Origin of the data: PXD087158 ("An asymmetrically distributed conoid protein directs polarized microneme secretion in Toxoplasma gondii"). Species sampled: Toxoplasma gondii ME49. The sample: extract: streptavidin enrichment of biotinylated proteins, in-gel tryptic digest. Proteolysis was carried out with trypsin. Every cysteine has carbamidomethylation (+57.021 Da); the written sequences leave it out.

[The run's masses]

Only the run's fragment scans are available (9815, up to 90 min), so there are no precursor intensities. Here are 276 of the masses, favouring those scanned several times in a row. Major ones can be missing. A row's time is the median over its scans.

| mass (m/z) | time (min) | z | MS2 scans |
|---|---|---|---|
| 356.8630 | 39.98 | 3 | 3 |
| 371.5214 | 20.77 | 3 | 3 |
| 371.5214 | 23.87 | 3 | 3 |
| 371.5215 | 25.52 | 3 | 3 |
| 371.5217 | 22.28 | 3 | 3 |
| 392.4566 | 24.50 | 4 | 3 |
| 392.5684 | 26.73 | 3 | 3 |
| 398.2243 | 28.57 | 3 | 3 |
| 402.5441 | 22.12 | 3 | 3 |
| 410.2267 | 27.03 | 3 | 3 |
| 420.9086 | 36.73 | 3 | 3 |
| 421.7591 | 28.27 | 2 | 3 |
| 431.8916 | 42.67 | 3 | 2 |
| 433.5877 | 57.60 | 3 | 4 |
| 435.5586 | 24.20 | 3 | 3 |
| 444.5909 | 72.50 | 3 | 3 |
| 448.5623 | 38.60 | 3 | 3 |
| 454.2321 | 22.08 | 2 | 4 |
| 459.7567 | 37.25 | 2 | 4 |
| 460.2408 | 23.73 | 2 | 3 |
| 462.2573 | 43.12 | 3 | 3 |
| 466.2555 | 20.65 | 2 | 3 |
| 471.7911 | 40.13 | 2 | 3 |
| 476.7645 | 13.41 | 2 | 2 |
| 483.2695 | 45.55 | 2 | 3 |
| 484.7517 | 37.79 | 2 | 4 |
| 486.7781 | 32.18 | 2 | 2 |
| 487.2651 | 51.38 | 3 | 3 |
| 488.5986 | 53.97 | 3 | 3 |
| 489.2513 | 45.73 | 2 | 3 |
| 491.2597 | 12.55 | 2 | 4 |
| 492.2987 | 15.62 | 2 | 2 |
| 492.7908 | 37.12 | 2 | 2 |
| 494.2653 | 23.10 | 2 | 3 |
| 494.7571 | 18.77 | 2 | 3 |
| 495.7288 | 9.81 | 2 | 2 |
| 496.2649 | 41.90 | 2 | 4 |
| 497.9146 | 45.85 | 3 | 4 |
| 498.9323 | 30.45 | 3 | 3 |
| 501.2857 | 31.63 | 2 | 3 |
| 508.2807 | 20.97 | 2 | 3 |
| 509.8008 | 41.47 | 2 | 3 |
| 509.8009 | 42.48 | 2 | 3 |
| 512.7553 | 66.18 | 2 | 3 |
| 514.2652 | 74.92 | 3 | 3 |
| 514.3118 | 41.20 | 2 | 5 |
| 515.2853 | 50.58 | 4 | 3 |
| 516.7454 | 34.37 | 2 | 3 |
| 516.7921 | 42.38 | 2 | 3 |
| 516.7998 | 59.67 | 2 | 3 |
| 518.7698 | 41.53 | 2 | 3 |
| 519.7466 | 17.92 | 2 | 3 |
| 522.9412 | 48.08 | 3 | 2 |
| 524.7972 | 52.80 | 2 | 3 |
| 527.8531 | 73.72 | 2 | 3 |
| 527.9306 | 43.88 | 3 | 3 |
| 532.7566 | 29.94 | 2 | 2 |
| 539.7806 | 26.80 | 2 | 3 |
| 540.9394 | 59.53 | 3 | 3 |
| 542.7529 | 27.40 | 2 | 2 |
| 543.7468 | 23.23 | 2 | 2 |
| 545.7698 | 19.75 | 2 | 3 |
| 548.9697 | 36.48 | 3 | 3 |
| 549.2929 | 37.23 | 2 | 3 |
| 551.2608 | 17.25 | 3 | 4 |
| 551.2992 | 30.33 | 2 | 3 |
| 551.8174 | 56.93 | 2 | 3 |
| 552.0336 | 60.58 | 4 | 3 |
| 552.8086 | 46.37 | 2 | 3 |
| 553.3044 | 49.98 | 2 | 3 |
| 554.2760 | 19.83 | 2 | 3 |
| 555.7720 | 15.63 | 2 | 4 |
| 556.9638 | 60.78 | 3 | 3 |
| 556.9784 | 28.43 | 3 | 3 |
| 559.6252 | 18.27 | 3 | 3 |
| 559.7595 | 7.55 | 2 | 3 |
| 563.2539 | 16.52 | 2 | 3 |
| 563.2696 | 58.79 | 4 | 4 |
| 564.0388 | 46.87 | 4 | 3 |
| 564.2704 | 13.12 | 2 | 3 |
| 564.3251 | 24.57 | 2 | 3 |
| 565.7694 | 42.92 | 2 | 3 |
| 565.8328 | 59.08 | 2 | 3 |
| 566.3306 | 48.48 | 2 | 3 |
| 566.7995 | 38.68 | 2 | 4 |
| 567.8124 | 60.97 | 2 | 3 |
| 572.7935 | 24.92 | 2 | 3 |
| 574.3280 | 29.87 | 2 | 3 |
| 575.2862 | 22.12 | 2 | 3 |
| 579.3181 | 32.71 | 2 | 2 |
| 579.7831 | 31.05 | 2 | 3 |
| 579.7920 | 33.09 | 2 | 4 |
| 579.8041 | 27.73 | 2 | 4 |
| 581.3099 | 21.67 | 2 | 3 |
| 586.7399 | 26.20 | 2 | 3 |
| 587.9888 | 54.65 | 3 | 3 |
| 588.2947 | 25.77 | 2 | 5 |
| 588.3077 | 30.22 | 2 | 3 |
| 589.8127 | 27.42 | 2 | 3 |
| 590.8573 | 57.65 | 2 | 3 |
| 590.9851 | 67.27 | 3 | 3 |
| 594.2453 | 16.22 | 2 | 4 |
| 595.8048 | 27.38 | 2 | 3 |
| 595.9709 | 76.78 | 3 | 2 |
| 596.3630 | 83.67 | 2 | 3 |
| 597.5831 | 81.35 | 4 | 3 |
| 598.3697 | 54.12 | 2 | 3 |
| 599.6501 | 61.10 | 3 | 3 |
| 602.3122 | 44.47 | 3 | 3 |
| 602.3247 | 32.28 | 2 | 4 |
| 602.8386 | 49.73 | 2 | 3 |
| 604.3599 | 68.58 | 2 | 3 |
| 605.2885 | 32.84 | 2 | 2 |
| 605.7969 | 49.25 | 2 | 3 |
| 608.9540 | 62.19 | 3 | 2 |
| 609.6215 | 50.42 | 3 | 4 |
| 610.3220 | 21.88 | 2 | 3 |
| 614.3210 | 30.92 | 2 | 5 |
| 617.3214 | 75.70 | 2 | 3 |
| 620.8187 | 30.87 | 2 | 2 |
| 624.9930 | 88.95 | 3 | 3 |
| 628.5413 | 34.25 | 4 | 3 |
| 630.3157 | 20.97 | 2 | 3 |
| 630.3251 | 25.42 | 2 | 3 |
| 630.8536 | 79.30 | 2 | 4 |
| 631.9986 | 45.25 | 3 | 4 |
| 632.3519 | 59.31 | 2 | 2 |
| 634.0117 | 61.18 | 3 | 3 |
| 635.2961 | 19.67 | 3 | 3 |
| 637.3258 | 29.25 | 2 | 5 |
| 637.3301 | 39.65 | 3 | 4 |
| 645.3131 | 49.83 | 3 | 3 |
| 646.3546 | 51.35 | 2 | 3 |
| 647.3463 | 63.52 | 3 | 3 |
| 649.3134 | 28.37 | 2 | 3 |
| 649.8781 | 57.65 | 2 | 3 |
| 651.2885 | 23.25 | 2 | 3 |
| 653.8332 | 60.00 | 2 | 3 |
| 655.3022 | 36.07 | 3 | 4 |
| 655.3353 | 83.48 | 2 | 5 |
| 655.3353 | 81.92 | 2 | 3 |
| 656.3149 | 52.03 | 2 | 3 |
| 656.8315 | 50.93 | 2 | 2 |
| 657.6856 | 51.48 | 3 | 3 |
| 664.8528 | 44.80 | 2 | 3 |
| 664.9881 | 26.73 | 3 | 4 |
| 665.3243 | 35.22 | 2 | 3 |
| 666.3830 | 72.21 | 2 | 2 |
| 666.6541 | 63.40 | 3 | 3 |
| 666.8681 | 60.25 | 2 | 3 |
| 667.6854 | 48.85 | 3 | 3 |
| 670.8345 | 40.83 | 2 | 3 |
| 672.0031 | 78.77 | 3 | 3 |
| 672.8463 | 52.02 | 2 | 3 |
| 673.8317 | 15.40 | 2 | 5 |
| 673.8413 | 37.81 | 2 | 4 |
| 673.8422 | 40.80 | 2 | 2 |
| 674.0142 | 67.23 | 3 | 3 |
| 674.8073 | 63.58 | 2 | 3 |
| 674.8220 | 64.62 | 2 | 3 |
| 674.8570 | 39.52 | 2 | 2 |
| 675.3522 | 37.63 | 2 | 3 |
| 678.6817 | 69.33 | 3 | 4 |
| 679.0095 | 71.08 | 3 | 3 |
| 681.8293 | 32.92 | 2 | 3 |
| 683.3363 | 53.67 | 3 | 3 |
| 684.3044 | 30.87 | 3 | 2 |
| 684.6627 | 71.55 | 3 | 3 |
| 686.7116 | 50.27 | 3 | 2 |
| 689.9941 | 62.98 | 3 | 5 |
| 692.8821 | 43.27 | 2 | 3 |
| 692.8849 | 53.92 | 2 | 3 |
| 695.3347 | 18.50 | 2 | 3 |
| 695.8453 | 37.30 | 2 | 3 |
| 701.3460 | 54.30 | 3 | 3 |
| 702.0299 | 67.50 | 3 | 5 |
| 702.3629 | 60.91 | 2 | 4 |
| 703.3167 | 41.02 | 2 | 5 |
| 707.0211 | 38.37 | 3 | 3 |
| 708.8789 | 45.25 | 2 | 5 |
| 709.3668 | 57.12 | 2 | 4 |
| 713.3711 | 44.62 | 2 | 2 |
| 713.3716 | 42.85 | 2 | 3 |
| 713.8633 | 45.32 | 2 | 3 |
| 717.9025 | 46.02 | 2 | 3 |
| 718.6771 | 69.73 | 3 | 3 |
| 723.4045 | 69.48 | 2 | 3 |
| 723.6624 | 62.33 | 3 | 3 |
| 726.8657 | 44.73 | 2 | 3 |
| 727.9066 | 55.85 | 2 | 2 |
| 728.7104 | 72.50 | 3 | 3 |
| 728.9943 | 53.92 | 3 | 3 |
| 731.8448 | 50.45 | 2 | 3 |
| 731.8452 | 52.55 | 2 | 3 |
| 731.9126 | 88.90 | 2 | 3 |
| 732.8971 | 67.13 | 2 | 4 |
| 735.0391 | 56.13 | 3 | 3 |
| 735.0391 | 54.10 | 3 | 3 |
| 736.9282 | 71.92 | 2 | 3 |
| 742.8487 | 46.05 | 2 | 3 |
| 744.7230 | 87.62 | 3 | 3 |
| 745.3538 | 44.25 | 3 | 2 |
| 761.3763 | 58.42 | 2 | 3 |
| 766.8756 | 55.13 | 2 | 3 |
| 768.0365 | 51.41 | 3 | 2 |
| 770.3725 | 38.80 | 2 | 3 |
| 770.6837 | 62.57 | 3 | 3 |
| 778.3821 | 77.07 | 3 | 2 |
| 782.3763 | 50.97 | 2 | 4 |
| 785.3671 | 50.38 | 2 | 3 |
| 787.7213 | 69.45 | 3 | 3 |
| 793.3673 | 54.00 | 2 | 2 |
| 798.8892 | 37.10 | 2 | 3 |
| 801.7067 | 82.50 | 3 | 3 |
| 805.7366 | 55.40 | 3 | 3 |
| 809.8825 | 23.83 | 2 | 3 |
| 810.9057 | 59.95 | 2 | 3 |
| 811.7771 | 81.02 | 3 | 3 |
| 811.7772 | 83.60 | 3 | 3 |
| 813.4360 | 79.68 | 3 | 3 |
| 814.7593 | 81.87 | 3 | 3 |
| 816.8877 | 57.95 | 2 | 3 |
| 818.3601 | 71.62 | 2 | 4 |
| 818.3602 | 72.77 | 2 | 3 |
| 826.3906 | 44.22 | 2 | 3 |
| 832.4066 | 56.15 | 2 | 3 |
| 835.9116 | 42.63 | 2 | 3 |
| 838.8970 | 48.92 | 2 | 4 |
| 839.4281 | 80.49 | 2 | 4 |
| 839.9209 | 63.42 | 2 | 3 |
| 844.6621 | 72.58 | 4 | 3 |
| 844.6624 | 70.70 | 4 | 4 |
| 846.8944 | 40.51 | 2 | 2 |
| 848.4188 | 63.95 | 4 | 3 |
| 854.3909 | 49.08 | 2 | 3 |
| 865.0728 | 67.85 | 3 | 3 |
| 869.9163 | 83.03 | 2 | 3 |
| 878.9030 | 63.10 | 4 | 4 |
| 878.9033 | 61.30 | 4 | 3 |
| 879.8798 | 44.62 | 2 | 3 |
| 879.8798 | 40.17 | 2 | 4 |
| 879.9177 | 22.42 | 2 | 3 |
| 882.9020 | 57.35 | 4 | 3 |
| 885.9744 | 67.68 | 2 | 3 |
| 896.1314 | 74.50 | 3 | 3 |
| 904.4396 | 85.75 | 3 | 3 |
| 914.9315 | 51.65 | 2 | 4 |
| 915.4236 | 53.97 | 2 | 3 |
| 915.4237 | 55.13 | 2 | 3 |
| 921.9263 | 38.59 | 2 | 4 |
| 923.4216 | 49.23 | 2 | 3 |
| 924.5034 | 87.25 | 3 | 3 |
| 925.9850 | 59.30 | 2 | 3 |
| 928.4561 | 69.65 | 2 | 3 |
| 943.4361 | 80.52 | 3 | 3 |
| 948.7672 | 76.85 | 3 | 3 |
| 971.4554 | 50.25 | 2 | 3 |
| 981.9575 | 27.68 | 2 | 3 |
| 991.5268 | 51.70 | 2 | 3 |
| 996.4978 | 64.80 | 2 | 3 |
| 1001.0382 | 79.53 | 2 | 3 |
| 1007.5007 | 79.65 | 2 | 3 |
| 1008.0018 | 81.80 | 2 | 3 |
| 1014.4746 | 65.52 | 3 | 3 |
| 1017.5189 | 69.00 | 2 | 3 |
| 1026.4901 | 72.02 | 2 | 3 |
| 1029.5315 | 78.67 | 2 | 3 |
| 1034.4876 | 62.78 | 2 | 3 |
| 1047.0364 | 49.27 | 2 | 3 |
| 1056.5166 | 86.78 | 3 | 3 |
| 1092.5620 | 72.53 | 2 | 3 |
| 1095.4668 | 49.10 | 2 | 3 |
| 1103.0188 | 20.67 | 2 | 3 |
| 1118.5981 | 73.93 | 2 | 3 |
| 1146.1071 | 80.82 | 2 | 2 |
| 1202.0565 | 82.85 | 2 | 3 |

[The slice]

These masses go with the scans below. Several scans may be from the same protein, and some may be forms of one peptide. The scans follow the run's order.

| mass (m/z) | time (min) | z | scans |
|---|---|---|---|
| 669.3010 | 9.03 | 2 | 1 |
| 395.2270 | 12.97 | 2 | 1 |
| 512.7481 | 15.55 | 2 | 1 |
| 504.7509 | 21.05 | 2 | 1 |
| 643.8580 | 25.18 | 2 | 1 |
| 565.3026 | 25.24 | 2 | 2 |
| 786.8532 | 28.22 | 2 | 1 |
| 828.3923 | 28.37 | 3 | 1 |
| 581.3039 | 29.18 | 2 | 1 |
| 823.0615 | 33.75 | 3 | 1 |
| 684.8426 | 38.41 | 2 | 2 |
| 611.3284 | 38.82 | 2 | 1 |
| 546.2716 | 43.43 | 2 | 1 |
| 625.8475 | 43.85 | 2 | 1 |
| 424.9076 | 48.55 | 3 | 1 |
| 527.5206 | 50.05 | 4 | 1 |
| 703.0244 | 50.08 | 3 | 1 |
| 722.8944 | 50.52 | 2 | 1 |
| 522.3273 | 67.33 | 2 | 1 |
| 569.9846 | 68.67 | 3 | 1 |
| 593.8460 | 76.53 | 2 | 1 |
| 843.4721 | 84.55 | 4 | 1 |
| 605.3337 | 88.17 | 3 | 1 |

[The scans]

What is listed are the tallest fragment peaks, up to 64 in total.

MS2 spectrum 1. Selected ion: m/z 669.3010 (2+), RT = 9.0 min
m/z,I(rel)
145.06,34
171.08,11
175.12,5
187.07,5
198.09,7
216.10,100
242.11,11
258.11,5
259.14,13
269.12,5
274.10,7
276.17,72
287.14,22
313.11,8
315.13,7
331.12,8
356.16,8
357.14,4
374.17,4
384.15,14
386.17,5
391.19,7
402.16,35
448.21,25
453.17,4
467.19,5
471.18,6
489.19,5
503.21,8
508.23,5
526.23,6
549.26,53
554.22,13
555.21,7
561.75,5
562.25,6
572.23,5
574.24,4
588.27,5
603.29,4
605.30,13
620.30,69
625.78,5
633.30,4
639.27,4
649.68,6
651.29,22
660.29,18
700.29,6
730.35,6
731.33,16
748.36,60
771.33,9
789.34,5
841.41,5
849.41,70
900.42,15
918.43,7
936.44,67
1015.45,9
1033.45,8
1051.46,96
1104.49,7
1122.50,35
First choice: SGAADSTQATGDTR (99%)
Ion assignments: b2 145.06 | y1 175.12 | internal AD 187.07 | b3-H2O 198.09 | b3 216.10 | internal AAD 258.11 | y2-NH3 259.14 | b4-H2O 269.12 | internal ADS 274.10 | y2 276.17 | b4 287.14 | internal GAAD 315.13 | y3-NH3 374.17 | b5-H2O 384.15 | y3 391.19 | b5 402.16 | y4 448.21 | b6-H2O 471.18 | b6 489.19 | y10++ 526.23 | y5 549.26 | y11++ 561.75 | b7-H2O 572.23 | y12-H2O++ 588.27 | y6 620.30 | y13++ 625.78 | p-H2O++ 660.29 | b8-H2O 700.29 | y7-H2O 730.35 | y7-NH3 731.33 | y7 748.36 | b9-H2O 771.33 | b9 789.34 | y8 849.41 | y9-H2O 918.43 | y9 936.44 | y10-H2O 1033.45 | y10 1051.46 | y11-H2O 1104.49 | y11 1122.50

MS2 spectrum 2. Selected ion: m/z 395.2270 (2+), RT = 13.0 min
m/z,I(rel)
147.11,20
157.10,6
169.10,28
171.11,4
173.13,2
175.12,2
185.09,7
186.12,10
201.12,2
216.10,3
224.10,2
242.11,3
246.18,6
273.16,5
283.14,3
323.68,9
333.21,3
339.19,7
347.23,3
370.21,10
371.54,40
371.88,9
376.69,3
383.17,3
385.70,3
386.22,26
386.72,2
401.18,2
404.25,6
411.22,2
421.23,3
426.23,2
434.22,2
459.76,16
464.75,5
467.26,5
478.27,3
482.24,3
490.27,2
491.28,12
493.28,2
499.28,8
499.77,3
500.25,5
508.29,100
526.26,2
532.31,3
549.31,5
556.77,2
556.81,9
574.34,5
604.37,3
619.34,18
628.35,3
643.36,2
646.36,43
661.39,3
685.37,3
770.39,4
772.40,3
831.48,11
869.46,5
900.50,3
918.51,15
First choice: QGLSASVK (99%)
Ion assignments: y1 147.11 | y2 246.18 | y3 333.21 | p-H2O++ 386.22 | p-NH3++ 386.72 | y4 404.25 | y5 491.28 | b6-H2O 526.26 | y6 604.37 | y7 661.39

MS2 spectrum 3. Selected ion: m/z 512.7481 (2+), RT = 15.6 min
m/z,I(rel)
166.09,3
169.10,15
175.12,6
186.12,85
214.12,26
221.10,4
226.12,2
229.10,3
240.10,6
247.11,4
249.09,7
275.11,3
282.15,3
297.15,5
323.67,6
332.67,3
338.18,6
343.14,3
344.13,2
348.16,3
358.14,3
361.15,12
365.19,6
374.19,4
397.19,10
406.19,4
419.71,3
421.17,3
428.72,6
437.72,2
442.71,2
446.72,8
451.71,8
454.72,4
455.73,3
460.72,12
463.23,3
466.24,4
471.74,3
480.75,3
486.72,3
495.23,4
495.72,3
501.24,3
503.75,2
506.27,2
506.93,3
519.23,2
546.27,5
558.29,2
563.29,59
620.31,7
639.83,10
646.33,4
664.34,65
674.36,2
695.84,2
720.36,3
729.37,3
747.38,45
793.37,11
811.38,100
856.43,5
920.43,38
First choice: NVM[+15.9949]TPQYR (99%)
Ion assignments: y1 175.12 | a2 186.12 | b2 214.12 | internal M[+15.9949]T-CO 221.10 | internal PQ 226.12 | internal VM[+15.9949] 247.11 | internal M[+15.9949]T 249.09 | y4++ 282.15 | b3-CH4SO 297.15 | y5-H2O++ 323.67 | y5++ 332.67 | y2 338.18 | b3-H2O 343.14 | b3-NH3 344.13 | internal VM[+15.9949]T 348.16 | b3 361.15 | y6-CH4SO++ 374.19 | y6-H2O++ 397.19 | y6++ 406.19 | y7-H2O++ 446.72 | y7++ 455.73 | y3 466.24 | p-H2O++ 503.75 | y4-NH3 546.27 | y4 563.29 | y5-H2O 646.33 | y5 664.34 | y6-CH4SO 747.38 | y6-H2O 793.37 | y6 811.38

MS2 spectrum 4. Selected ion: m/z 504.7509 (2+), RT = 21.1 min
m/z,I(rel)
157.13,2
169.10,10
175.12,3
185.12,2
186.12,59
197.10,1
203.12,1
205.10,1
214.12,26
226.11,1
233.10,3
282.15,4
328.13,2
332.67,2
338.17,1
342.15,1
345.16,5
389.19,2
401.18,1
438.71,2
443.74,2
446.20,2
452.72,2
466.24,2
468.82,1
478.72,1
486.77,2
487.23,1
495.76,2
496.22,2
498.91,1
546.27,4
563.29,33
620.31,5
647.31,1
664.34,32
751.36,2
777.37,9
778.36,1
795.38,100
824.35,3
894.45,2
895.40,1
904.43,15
Compared with scan 3, the neutral mass is about 15.99 Da lighter. Shared peaks include scan 3's b2, y1, y3, y4, y4++, y5 and y5++. Shifted by that mass: scan 3's b3 to 345.16, y6 to 795.38.
First choice: NVMTPQYR (99%)
Ion assignments: y1 175.12 | a2 186.12 | b2 214.12 | internal MT 233.10 | y4++ 282.15 | b3-NH3 328.13 | y5++ 332.67 | b3 345.16 | b4 446.20 | y3 466.24 | y4-NH3 546.27 | y4 563.29 | y5-NH3 647.31 | y5 664.34 | y6-H2O 777.37 | y6-NH3 778.36 | y6 795.38 | y7 894.45

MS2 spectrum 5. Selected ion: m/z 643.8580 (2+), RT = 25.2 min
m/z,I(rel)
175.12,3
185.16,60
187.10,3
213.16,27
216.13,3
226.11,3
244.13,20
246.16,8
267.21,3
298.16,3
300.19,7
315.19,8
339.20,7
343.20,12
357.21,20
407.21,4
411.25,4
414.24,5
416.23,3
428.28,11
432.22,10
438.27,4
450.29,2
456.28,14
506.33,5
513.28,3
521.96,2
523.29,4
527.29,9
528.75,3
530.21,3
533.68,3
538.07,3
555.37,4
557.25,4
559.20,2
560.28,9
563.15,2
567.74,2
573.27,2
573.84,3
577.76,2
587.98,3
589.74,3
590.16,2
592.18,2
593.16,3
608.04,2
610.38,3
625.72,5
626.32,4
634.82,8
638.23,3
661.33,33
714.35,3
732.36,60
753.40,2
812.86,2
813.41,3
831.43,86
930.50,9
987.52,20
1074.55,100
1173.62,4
First choice: LVSGVVATQGEAR (99%)
Ion assignments: a2 185.16 | b2 213.16 | internal VSG 244.13 | y2 246.16 | b3 300.19 | b4-H2O 339.20 | internal VSGV 343.20 | b4 357.21 | y8-H2O++ 407.21 | a5 428.28 | y4 432.22 | b5-H2O 438.27 | b5 456.28 | y5 560.28 | y6 661.33 | y7-H2O 714.35 | y7 732.36 | y8 831.43 | y9 930.50 | y10 987.52 | y11 1074.55 | y12 1173.62

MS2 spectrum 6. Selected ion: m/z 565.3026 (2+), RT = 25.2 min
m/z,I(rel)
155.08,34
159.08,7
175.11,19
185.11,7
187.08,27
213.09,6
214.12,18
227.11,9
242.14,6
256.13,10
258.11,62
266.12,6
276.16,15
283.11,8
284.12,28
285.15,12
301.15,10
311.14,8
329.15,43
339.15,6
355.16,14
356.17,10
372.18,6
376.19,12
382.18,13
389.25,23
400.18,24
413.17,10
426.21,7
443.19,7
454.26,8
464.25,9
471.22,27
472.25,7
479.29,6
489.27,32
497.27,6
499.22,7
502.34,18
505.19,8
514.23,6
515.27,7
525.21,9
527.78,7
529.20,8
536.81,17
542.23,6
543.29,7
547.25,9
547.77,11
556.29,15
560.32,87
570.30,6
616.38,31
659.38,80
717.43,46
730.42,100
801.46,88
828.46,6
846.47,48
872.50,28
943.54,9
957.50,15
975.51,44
First choice: ADAAAAVALNSR (99%)
Ion assignments: internal AAA 214.12 | b3 258.11 | a4 301.15 | b4-H2O 311.14 | b4 329.15 | y3 376.19 | b5-H2O 382.18 | b5 400.18 | b6 471.22 | y4 489.27 | y5-NH3 543.29 | y5 560.32 | y6 659.38 | y7 730.42 | y8 801.46 | y9 872.50 | y10 943.54
Probable second peptide in the scan: GPEETNIITR [z=2] - b2 155.08 | b3 284.12 | b4 413.17 | y4 502.34 | y6 717.43 | y7 846.47 | y8 975.51

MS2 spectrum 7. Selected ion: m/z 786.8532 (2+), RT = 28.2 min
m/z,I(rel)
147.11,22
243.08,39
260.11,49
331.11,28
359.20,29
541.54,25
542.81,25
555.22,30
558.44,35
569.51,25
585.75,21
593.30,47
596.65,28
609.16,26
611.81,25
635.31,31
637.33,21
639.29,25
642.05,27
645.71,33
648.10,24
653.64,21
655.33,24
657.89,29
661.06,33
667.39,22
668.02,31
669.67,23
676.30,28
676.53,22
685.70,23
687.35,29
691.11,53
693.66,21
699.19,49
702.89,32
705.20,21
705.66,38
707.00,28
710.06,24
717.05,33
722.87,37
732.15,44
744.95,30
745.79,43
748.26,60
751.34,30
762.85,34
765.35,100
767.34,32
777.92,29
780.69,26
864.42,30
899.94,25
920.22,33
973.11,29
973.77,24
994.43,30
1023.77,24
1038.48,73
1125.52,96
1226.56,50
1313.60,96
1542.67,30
First choice: VCSTSSSVGDFSPSR (99%)
Ion assignments: b2 260.11 | y3 359.20 | y5 593.30 | y7 765.35 | y8 864.42 | y10 1038.48 | y11 1125.52 | y12 1226.56 | y13 1313.60

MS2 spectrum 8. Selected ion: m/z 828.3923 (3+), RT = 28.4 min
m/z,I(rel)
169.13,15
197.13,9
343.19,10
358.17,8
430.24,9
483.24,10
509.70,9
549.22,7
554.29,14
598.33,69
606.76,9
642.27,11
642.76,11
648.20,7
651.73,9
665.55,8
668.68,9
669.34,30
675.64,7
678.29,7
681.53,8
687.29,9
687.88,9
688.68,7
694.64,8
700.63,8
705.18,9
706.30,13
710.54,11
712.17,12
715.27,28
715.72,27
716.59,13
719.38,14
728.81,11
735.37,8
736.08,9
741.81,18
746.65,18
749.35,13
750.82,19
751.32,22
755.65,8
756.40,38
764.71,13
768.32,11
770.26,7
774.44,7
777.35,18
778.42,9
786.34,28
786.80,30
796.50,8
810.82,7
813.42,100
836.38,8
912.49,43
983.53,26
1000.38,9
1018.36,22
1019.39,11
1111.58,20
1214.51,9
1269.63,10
First choice: SDQHSSGAM[+15.9949]TPVSAGAAVGSAPASPAR (90%)
Ion assignments: y4 430.24 | b10++ 509.70 | b11-H2O++ 549.22 | y6 598.33 | b13-H2O++ 642.27 | b13-NH3++ 642.76 | b15-H2O++ 706.30 | b16-H2O++ 741.81 | b16++ 750.82 | b16++ isotope 751.32 | y8 756.40 | b17++ 786.34 | y9 813.42 | y10 912.49 | y11 983.53 | b10-H2O 1000.38 | y13 1111.58 | b12 1214.51

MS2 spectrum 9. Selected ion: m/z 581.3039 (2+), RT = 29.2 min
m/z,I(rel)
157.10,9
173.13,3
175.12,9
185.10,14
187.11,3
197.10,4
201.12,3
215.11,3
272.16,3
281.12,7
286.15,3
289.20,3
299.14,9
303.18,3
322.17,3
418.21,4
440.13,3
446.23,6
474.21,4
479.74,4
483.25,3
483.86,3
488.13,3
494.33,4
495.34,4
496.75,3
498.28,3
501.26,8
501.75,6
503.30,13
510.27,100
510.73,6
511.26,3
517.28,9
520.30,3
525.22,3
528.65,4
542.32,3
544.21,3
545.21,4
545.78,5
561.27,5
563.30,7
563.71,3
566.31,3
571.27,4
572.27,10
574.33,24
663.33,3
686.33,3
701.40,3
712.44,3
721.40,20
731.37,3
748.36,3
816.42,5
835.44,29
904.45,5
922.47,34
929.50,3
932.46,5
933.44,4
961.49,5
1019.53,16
First choice: AAPSNFASLQR (99%)
Ion assignments: y1 175.12 | internal ASL 272.16 | y2-NH3 286.15 | internal PSN 299.14 | y2 303.18 | y9-H2O++ 501.26 | y9-NH3++ 501.75 | y4 503.30 | y9++ 510.27 | y10++ 545.78 | y5 574.33 | y6 721.40 | y7 835.44 | y8 922.47 | y9 1019.53

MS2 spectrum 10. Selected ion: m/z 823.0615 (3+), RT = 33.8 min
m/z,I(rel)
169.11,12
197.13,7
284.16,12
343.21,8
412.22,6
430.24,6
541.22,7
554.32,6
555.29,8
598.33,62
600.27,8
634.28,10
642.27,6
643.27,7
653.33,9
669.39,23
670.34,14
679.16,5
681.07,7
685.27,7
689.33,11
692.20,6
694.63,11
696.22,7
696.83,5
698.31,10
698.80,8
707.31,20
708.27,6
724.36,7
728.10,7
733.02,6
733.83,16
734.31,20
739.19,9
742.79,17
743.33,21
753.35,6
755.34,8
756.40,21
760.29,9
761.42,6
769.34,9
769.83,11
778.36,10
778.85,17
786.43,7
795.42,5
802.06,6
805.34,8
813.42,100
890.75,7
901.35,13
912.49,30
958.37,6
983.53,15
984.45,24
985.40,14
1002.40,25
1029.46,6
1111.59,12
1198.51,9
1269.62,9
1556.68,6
Relative to scan 8, the neutral mass is about 15.99 Da lighter. Shared peaks include scan 8's y4, y6, y8, y9, y10, y11 and y13. Moved by the same mass: that scan's b12 to 1198.51.
First choice: SDQHSSGAMTPVSAGAAVGSAPASPAR (99%)
Ion assignments: internal PV 197.13 | internal PVS 284.16 | y3 343.21 | internal PVSAG 412.22 | y4 430.24 | b11-H2O++ 541.22 | y6 598.33 | b13++ 643.27 | b15++ 707.31 | b16-H2O++ 733.83 | b16-NH3++ 734.31 | y8 756.40 | b17-H2O++ 769.34 | b17-NH3++ 769.83 | y9-H2O 795.42 | y9 813.42 | b9 901.35 | y10 912.49 | y11 983.53 | b10 1002.40 | y13 1111.59 | b12 1198.51

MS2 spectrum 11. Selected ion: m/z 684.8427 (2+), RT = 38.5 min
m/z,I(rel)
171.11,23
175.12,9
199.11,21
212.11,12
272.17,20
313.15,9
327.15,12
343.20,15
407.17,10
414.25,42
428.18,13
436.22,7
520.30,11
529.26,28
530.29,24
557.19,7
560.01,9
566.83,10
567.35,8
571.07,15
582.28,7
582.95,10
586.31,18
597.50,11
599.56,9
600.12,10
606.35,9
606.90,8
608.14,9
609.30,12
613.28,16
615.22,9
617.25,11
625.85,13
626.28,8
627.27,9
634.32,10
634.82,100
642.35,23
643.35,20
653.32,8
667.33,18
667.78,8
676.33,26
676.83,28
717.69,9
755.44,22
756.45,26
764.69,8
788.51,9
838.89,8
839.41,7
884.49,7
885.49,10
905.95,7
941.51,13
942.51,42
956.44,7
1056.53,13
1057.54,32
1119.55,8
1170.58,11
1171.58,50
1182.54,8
First choice: TPNDGELLDAAPR (99%)
Ion assignments: a2 171.11 | y1 175.12 | b2 199.11 | y2 272.17 | b3 313.15 | y4 414.25 | b4 428.18 | internal PNDGEL 626.28 | y12++ 634.32 | y6 642.35 | p-NH3++ 676.33 | p-NH3++ isotope 676.83 | y7 755.44 | y8 884.49 | y9 941.51 | y10 1056.53 | y11 1170.58

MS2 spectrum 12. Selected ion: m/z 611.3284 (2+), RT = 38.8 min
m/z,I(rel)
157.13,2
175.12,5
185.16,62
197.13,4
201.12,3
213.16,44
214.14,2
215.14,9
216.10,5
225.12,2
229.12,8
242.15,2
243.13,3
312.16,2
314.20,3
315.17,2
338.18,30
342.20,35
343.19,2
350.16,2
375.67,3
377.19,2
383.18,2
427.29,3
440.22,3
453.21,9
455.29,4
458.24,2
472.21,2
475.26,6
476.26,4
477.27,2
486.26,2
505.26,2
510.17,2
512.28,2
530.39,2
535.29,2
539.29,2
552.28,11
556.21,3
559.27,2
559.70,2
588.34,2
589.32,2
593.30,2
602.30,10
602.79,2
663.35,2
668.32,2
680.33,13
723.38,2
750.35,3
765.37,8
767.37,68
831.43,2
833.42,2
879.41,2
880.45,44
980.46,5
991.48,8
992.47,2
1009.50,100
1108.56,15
First choice: IVEISQVDYR (99%)
Ion assignments: y1 175.12 | a2 185.16 | b2 213.16 | internal EI-CO 215.14 | internal SQ 216.10 | internal VE 229.12 | internal EI 243.13 | y2 338.18 | b3 342.20 | y6-NH3++ 375.67 | a4 427.29 | y3 453.21 | b4 455.29 | y4 552.28 | y5 680.33 | y6 767.37 | y7 880.45 | y8-H2O 991.48 | y8-NH3 992.47 | y8 1009.50 | y9 1108.56

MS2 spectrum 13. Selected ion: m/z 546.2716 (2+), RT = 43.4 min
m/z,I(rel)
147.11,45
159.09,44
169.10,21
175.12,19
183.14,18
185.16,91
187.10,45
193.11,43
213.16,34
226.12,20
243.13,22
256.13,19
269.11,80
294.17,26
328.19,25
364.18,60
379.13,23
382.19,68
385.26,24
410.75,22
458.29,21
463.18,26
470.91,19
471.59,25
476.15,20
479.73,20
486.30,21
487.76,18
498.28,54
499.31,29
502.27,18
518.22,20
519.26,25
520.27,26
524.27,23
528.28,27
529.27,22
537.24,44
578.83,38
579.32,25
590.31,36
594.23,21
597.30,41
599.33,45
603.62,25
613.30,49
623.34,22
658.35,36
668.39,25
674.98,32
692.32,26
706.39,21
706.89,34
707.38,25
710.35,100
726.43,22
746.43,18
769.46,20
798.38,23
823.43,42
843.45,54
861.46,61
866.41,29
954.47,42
First choice: SPSNSASEKGK (25%)
Ion assignments: y1 147.11 | y7 706.39

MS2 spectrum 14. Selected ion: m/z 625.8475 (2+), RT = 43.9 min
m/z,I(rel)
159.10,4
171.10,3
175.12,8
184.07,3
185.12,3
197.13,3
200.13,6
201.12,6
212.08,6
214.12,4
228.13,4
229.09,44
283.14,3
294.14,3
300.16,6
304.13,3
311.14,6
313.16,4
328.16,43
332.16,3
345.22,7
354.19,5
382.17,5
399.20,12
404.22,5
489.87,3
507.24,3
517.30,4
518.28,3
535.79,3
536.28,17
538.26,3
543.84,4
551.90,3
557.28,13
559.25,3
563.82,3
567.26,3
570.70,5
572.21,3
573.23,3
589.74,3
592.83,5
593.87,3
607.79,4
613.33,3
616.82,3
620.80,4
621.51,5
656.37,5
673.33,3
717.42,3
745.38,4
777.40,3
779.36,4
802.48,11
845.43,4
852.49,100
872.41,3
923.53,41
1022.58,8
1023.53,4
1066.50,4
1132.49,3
First choice: NNVAPVVPDLGR (99%)
Ion assignments: y1 175.12 | internal PV 197.13 | b2 229.09 | b3-NH3 311.14 | b3 328.16 | b4-NH3 382.17 | b4 399.20 | y6 656.37 | y8 852.49 | y9 923.53

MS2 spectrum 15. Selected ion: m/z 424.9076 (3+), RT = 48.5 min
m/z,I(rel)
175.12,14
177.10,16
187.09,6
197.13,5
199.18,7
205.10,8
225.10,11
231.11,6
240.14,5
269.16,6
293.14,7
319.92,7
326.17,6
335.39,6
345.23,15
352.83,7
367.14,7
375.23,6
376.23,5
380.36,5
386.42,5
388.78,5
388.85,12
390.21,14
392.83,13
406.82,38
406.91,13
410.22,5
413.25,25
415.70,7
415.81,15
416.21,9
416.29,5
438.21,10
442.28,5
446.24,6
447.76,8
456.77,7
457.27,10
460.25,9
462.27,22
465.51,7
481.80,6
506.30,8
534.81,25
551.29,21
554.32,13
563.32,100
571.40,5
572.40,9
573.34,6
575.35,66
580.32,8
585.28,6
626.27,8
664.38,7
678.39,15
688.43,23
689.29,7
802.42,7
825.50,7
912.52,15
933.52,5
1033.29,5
First choice: FGGVSHILSSLR (99%)
Ion assignments: y1 175.12 | a2 177.10 | b2-H2O 187.09 | b2 205.10 | internal SH 225.10 | b6++ 293.14 | y3 375.23 | y7++ 413.25 | y8-H2O++ 447.76 | y8++ 456.77 | y4 462.27 | y9++ 506.30 | y10++ 534.81 | y11-H2O++ 554.32 | y11++ 563.32 | y5 575.35 | b6 585.28 | y6 688.43 | y7 825.50 | y8 912.52

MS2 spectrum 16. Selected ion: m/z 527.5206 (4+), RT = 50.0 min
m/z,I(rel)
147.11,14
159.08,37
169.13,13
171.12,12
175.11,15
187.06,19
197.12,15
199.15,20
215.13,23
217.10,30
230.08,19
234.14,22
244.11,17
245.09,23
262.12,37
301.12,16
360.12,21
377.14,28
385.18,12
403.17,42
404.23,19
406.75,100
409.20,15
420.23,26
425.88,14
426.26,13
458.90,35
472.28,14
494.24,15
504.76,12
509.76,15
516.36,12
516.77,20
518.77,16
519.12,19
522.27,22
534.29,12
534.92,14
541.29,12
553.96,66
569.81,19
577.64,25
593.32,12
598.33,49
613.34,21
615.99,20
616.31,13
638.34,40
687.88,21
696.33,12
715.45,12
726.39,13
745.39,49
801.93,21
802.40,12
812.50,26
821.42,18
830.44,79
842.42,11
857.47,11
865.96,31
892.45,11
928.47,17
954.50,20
First choice: FNDAGLDVHAIDLQGHGLSK (99%)
Ion assignments: y1 147.11 | internal ND 230.08 | b2-H2O 244.11 | b2-NH3 245.09 | b2 262.12 | b3-NH3 360.12 | b3 377.14 | y10++ 534.29 | y16+++ 553.96 | y11++ 569.81 | y17+++ 577.64 | y6 598.33 | y18+++ 615.99 | y12++ 638.34 | y13++ 687.88 | y7 726.39 | y14++ 745.39 | y15++ 801.93 | y16++ 830.44 | y17++ 865.96 | y9 954.50

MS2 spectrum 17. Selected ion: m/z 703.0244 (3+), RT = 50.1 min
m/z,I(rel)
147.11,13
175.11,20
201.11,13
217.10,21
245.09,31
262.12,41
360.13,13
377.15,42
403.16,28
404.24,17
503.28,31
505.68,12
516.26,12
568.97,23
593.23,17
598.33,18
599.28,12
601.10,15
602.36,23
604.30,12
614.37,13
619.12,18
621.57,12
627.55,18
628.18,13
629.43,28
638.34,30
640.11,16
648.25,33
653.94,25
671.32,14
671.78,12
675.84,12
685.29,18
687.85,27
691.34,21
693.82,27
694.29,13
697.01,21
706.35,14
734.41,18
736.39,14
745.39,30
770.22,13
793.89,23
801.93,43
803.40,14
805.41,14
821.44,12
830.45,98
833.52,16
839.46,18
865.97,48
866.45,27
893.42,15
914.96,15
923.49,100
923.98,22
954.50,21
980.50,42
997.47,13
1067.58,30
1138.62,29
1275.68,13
Same neutral mass as scan 16, in a different charge state and at about the same time. Recurring here: scan 16's b3, y6, y9, y12++, y14++, y15++, y16++ and y17++.
First choice: FNDAGLDVHAIDLQGHGLSK (99%)
Ion assignments: b2-NH3 245.09 | b2 262.12 | b3 377.15 | y4 404.24 | y6 598.33 | y12++ 638.34 | b13++ 691.34 | p-H2O+++ 697.01 | y14-H2O++ 736.39 | y14++ 745.39 | y15++ 801.93 | y16-H2O++ 821.44 | y16++ 830.45 | y17++ 865.97 | y18-NH3++ 914.96 | y9 954.50 | y19++ 980.50 | y10 1067.58 | y11 1138.62 | y12 1275.68

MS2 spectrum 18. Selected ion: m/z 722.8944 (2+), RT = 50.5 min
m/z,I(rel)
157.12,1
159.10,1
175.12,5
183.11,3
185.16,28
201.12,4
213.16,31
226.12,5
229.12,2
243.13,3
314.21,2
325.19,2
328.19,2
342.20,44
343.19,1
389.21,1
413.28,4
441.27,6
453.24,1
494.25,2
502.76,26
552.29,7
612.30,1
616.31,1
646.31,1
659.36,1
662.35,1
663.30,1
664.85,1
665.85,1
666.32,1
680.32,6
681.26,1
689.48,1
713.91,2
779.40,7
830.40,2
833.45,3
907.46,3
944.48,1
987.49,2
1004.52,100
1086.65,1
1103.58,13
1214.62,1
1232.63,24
First choice: VIEVPQVQYVDR (99%)
Ion assignments: y1 175.12 | a2 185.16 | internal EV-CO 201.12 | b2 213.16 | internal PQ 226.12 | internal EV 229.12 | internal IE 243.13 | a3 314.21 | internal VPQ 325.19 | b3 342.20 | y3 389.21 | a4 413.28 | b4 441.27 | internal PQVQ 453.24 | y8-NH3++ 494.25 | y8++ 502.76 | y9++ 552.29 | internal PQVQY 616.31 | y5-NH3 663.30 | y6 779.40 | y7 907.46 | y8-NH3 987.49 | y8 1004.52 | y9 1103.58 | y10-H2O 1214.62 | y10 1232.63

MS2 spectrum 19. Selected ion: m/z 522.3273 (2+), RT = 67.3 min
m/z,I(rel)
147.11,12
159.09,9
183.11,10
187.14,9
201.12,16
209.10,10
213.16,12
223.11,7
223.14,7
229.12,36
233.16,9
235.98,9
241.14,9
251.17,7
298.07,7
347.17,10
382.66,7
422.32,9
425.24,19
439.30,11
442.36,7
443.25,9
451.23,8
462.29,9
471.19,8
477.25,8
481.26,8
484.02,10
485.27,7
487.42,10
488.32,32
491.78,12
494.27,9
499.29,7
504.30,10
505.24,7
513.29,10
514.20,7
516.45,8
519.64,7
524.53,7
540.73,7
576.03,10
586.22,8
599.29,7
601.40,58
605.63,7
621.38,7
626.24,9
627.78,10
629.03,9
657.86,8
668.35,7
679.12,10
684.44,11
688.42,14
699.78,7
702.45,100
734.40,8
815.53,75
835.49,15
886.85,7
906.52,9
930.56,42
First choice: IDITLSLIR (99%)
Ion assignments: a2 201.12 | b2 229.12 | b4-H2O 425.24 | b4 443.25 | y4 488.32 | y5 601.40 | y6-H2O 684.44 | y6 702.45 | y7 815.53 | y8 930.56

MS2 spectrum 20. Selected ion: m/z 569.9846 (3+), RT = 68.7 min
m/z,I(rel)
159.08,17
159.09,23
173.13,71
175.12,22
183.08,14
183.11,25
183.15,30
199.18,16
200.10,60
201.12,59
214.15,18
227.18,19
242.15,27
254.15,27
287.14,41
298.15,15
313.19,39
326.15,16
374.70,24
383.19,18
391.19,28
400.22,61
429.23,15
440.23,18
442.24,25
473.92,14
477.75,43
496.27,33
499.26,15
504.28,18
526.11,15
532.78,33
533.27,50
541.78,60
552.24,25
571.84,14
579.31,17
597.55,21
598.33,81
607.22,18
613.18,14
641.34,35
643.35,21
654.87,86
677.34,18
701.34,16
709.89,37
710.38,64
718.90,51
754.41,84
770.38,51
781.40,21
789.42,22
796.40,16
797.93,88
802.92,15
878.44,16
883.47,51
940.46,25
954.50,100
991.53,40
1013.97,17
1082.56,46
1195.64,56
First choice: LSAQILQAIEHISER (99%)
Ion assignments: internal SA 159.08 | a2 173.13 | y1 175.12 | b2-H2O 183.11 | internal IL-CO 199.18 | internal AQ 200.10 | b2 201.12 | internal QI-CO 214.15 | internal IL 227.18 | internal QI 242.15 | b3-H2O 254.15 | y2-NH3 287.14 | internal AQI 313.19 | b4-NH3 383.19 | y3 391.19 | b4 400.22 | y7++ 442.24 | y8++ 477.75 | y4 504.28 | y9-H2O++ 532.78 | y9-NH3++ 533.27 | y9++ 541.78 | y10++ 598.33 | y5 641.34 | y11++ 654.87 | y12-H2O++ 709.89 | y12-NH3++ 710.38 | y12++ 718.90 | y13++ 754.41 | y6 770.38 | y14-NH3++ 789.42 | y14++ 797.93 | y7 883.47 | y8 954.50 | y9 1082.56 | y10 1195.64

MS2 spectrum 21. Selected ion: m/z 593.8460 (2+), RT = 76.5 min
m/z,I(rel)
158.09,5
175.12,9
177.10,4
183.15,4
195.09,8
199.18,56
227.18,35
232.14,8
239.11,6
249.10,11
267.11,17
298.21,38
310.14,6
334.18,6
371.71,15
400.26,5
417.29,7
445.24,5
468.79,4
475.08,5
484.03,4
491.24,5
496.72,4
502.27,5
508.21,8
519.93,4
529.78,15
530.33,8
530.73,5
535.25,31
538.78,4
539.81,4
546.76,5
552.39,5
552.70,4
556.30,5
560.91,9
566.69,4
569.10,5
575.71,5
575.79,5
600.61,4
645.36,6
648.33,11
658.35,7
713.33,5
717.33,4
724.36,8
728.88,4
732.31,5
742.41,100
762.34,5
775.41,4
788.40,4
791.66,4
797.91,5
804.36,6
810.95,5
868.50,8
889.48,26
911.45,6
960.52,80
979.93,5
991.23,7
First choice: LLAFPDLLER (99%)
Ion assignments: y1-NH3 158.09 | y1 175.12 | a2 199.18 | b2 227.18 | b3 298.21 | y6++ 371.71 | y7++ 445.24 | y4 530.33 | y5 645.36 | y6 742.41 | y7 889.48 | y8 960.52

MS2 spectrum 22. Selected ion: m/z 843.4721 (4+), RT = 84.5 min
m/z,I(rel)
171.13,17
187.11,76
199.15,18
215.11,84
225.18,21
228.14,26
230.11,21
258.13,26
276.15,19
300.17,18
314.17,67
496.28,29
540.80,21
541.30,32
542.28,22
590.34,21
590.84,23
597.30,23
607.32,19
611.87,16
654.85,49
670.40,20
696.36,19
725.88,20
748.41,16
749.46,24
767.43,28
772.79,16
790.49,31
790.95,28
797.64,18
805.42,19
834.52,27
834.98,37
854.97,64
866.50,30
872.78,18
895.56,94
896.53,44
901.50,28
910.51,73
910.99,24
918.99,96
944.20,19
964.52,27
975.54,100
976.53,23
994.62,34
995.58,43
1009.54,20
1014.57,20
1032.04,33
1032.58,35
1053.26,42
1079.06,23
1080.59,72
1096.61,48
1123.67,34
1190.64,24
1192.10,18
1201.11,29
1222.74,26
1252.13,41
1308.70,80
First choice: DVVVEKPLEAVEILQEEEVVEVPKPVVVEK (99%)
Ion assignments: a2 187.11 | y2 276.15 | b3 314.17 | b9-H2O++ 496.28 | b10++ 540.80 | b5 542.28 | b11++ 590.34 | b11++ isotope 590.84 | y11++ 611.87 | b12++ 654.85 | b7 767.43 | y15++ 854.97 | y8 895.56 | y16++ 918.99 | y17++ 975.54 | y9 994.62 | b28+++ 1032.58 | b10 1080.59 | y19++ 1096.61 | y10 1123.67 | y11 1222.74 | b12 1308.70

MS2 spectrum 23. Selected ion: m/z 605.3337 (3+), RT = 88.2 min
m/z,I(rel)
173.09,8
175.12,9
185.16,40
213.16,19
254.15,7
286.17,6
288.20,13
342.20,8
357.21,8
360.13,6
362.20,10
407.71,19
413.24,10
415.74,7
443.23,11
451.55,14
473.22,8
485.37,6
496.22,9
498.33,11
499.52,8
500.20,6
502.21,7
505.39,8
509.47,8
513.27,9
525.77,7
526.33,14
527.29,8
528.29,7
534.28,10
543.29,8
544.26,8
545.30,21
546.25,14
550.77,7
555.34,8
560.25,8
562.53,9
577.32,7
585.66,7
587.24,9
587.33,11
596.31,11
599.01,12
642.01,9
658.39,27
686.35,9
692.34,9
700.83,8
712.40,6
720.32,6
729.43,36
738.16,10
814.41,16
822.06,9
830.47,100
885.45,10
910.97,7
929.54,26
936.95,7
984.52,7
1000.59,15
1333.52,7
First choice: VIEALCQAVTALQELR (99%)
Ion assignments: internal TA 173.09 | y1 175.12 | a2 185.16 | b2 213.16 | internal TAL 286.17 | y2 288.20 | b3 342.20 | internal CQA 360.13 | b4 413.24 | y7++ 415.74 | internal ALCQ 473.22 | a5 498.33 | b5 526.33 | y4-H2O 527.29 | y4 545.30 | y5 658.39 | b6 686.35 | y6-NH3 712.40 | y6 729.43 | b7 814.41 | y7 830.47 | b8 885.45 | y8 929.54 | b9 984.52

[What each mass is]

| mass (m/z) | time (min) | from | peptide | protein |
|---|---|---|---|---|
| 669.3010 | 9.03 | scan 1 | SGAADSTQATGDTR | Uncharacterized protein (S8F1C7) |
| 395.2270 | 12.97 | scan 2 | QGLSASVK | Uncharacterized protein (S8F1C7) |
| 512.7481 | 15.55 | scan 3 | NVM[+15.9949]TPQYR | ALV4 |
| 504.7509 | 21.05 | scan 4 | NVMTPQYR | ALV4 |
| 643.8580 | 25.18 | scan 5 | LVSGVVATQGEAR | ALV4 |
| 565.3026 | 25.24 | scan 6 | ADAAAAVALNSR | Uncharacterized protein (S8F1C7) |
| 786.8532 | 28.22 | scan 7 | VCSTSSSVGDFSPSR | Uncharacterized protein (S8F1C7) |
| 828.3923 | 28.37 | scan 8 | SDQHSSGAM[+15.9949]TPVSAGAAVGSAPASPAR | ALV4 |
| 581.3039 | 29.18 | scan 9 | AAPSNFASLQR | Uncharacterized protein (S8F1C7) |
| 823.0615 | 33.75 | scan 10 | SDQHSSGAMTPVSAGAAVGSAPASPAR | ALV4 |
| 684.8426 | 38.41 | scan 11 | TPNDGELLDAAPR | Uncharacterized protein (S8F1C7) |
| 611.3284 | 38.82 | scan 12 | IVEISQVDYR | ALV4 |
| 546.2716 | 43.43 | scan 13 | SPSNSASEKGK (only a guess) | ATG C terminal domain-containing protein (S8F5D1), if the peptide is right |
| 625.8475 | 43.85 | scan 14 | NNVAPVVPDLGR | Uncharacterized protein (S8F1C7) |
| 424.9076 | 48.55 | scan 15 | FGGVSHILSSLR | ATG C terminal domain-containing protein (S8F5D1) |
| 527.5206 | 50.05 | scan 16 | FNDAGLDVHAIDLQGHGLSK | Serine aminopeptidase S33 domain-containing protein (S8F5C0) |
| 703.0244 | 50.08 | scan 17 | FNDAGLDVHAIDLQGHGLSK | Serine aminopeptidase S33 domain-containing protein (S8F5C0) |
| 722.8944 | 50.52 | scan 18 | VIEVPQVQYVDR | ALV4 |
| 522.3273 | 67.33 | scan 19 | IDITLSLIR | 26s proteasome regulatory complex subunit, putative (S8GGC2) |
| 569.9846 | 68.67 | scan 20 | LSAQILQAIEHISER | Uncharacterized protein (S8F1C7) |
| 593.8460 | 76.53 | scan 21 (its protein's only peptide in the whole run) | LLAFPDLLER | ATPase ASNA1 homolog (A0A125YT96) (rests on one peptide) |
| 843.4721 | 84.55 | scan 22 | DVVVEKPLEAVEILQEEEVVEVPKPVVVEK | ALV4 |
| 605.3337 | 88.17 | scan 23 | VIEALCQAVTALQELR | Uncharacterized protein (S8F1C7) |

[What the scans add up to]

- Scans 1, 2, 6, 7, 9, 11, 14, 20 and 23: 9 peptides of Uncharacterized protein (TGME49_270060, S8F1C7). These scans cover residues 30-37, 64-78, 131-141, 193-205, 249-260, 363-374, 428-441, 475-490 and 597-611 of its 654 residues.
- Scans 3, 4, 5, 8, 10, 12, 18 and 22: 6 peptides of Alveolin domain containing intermediate filament IMC4 (ALV4, A0A125YPZ0). These scans cover residues 30-42, 64-75, 160-199, 218-225 and 386-412 of its 452 residues.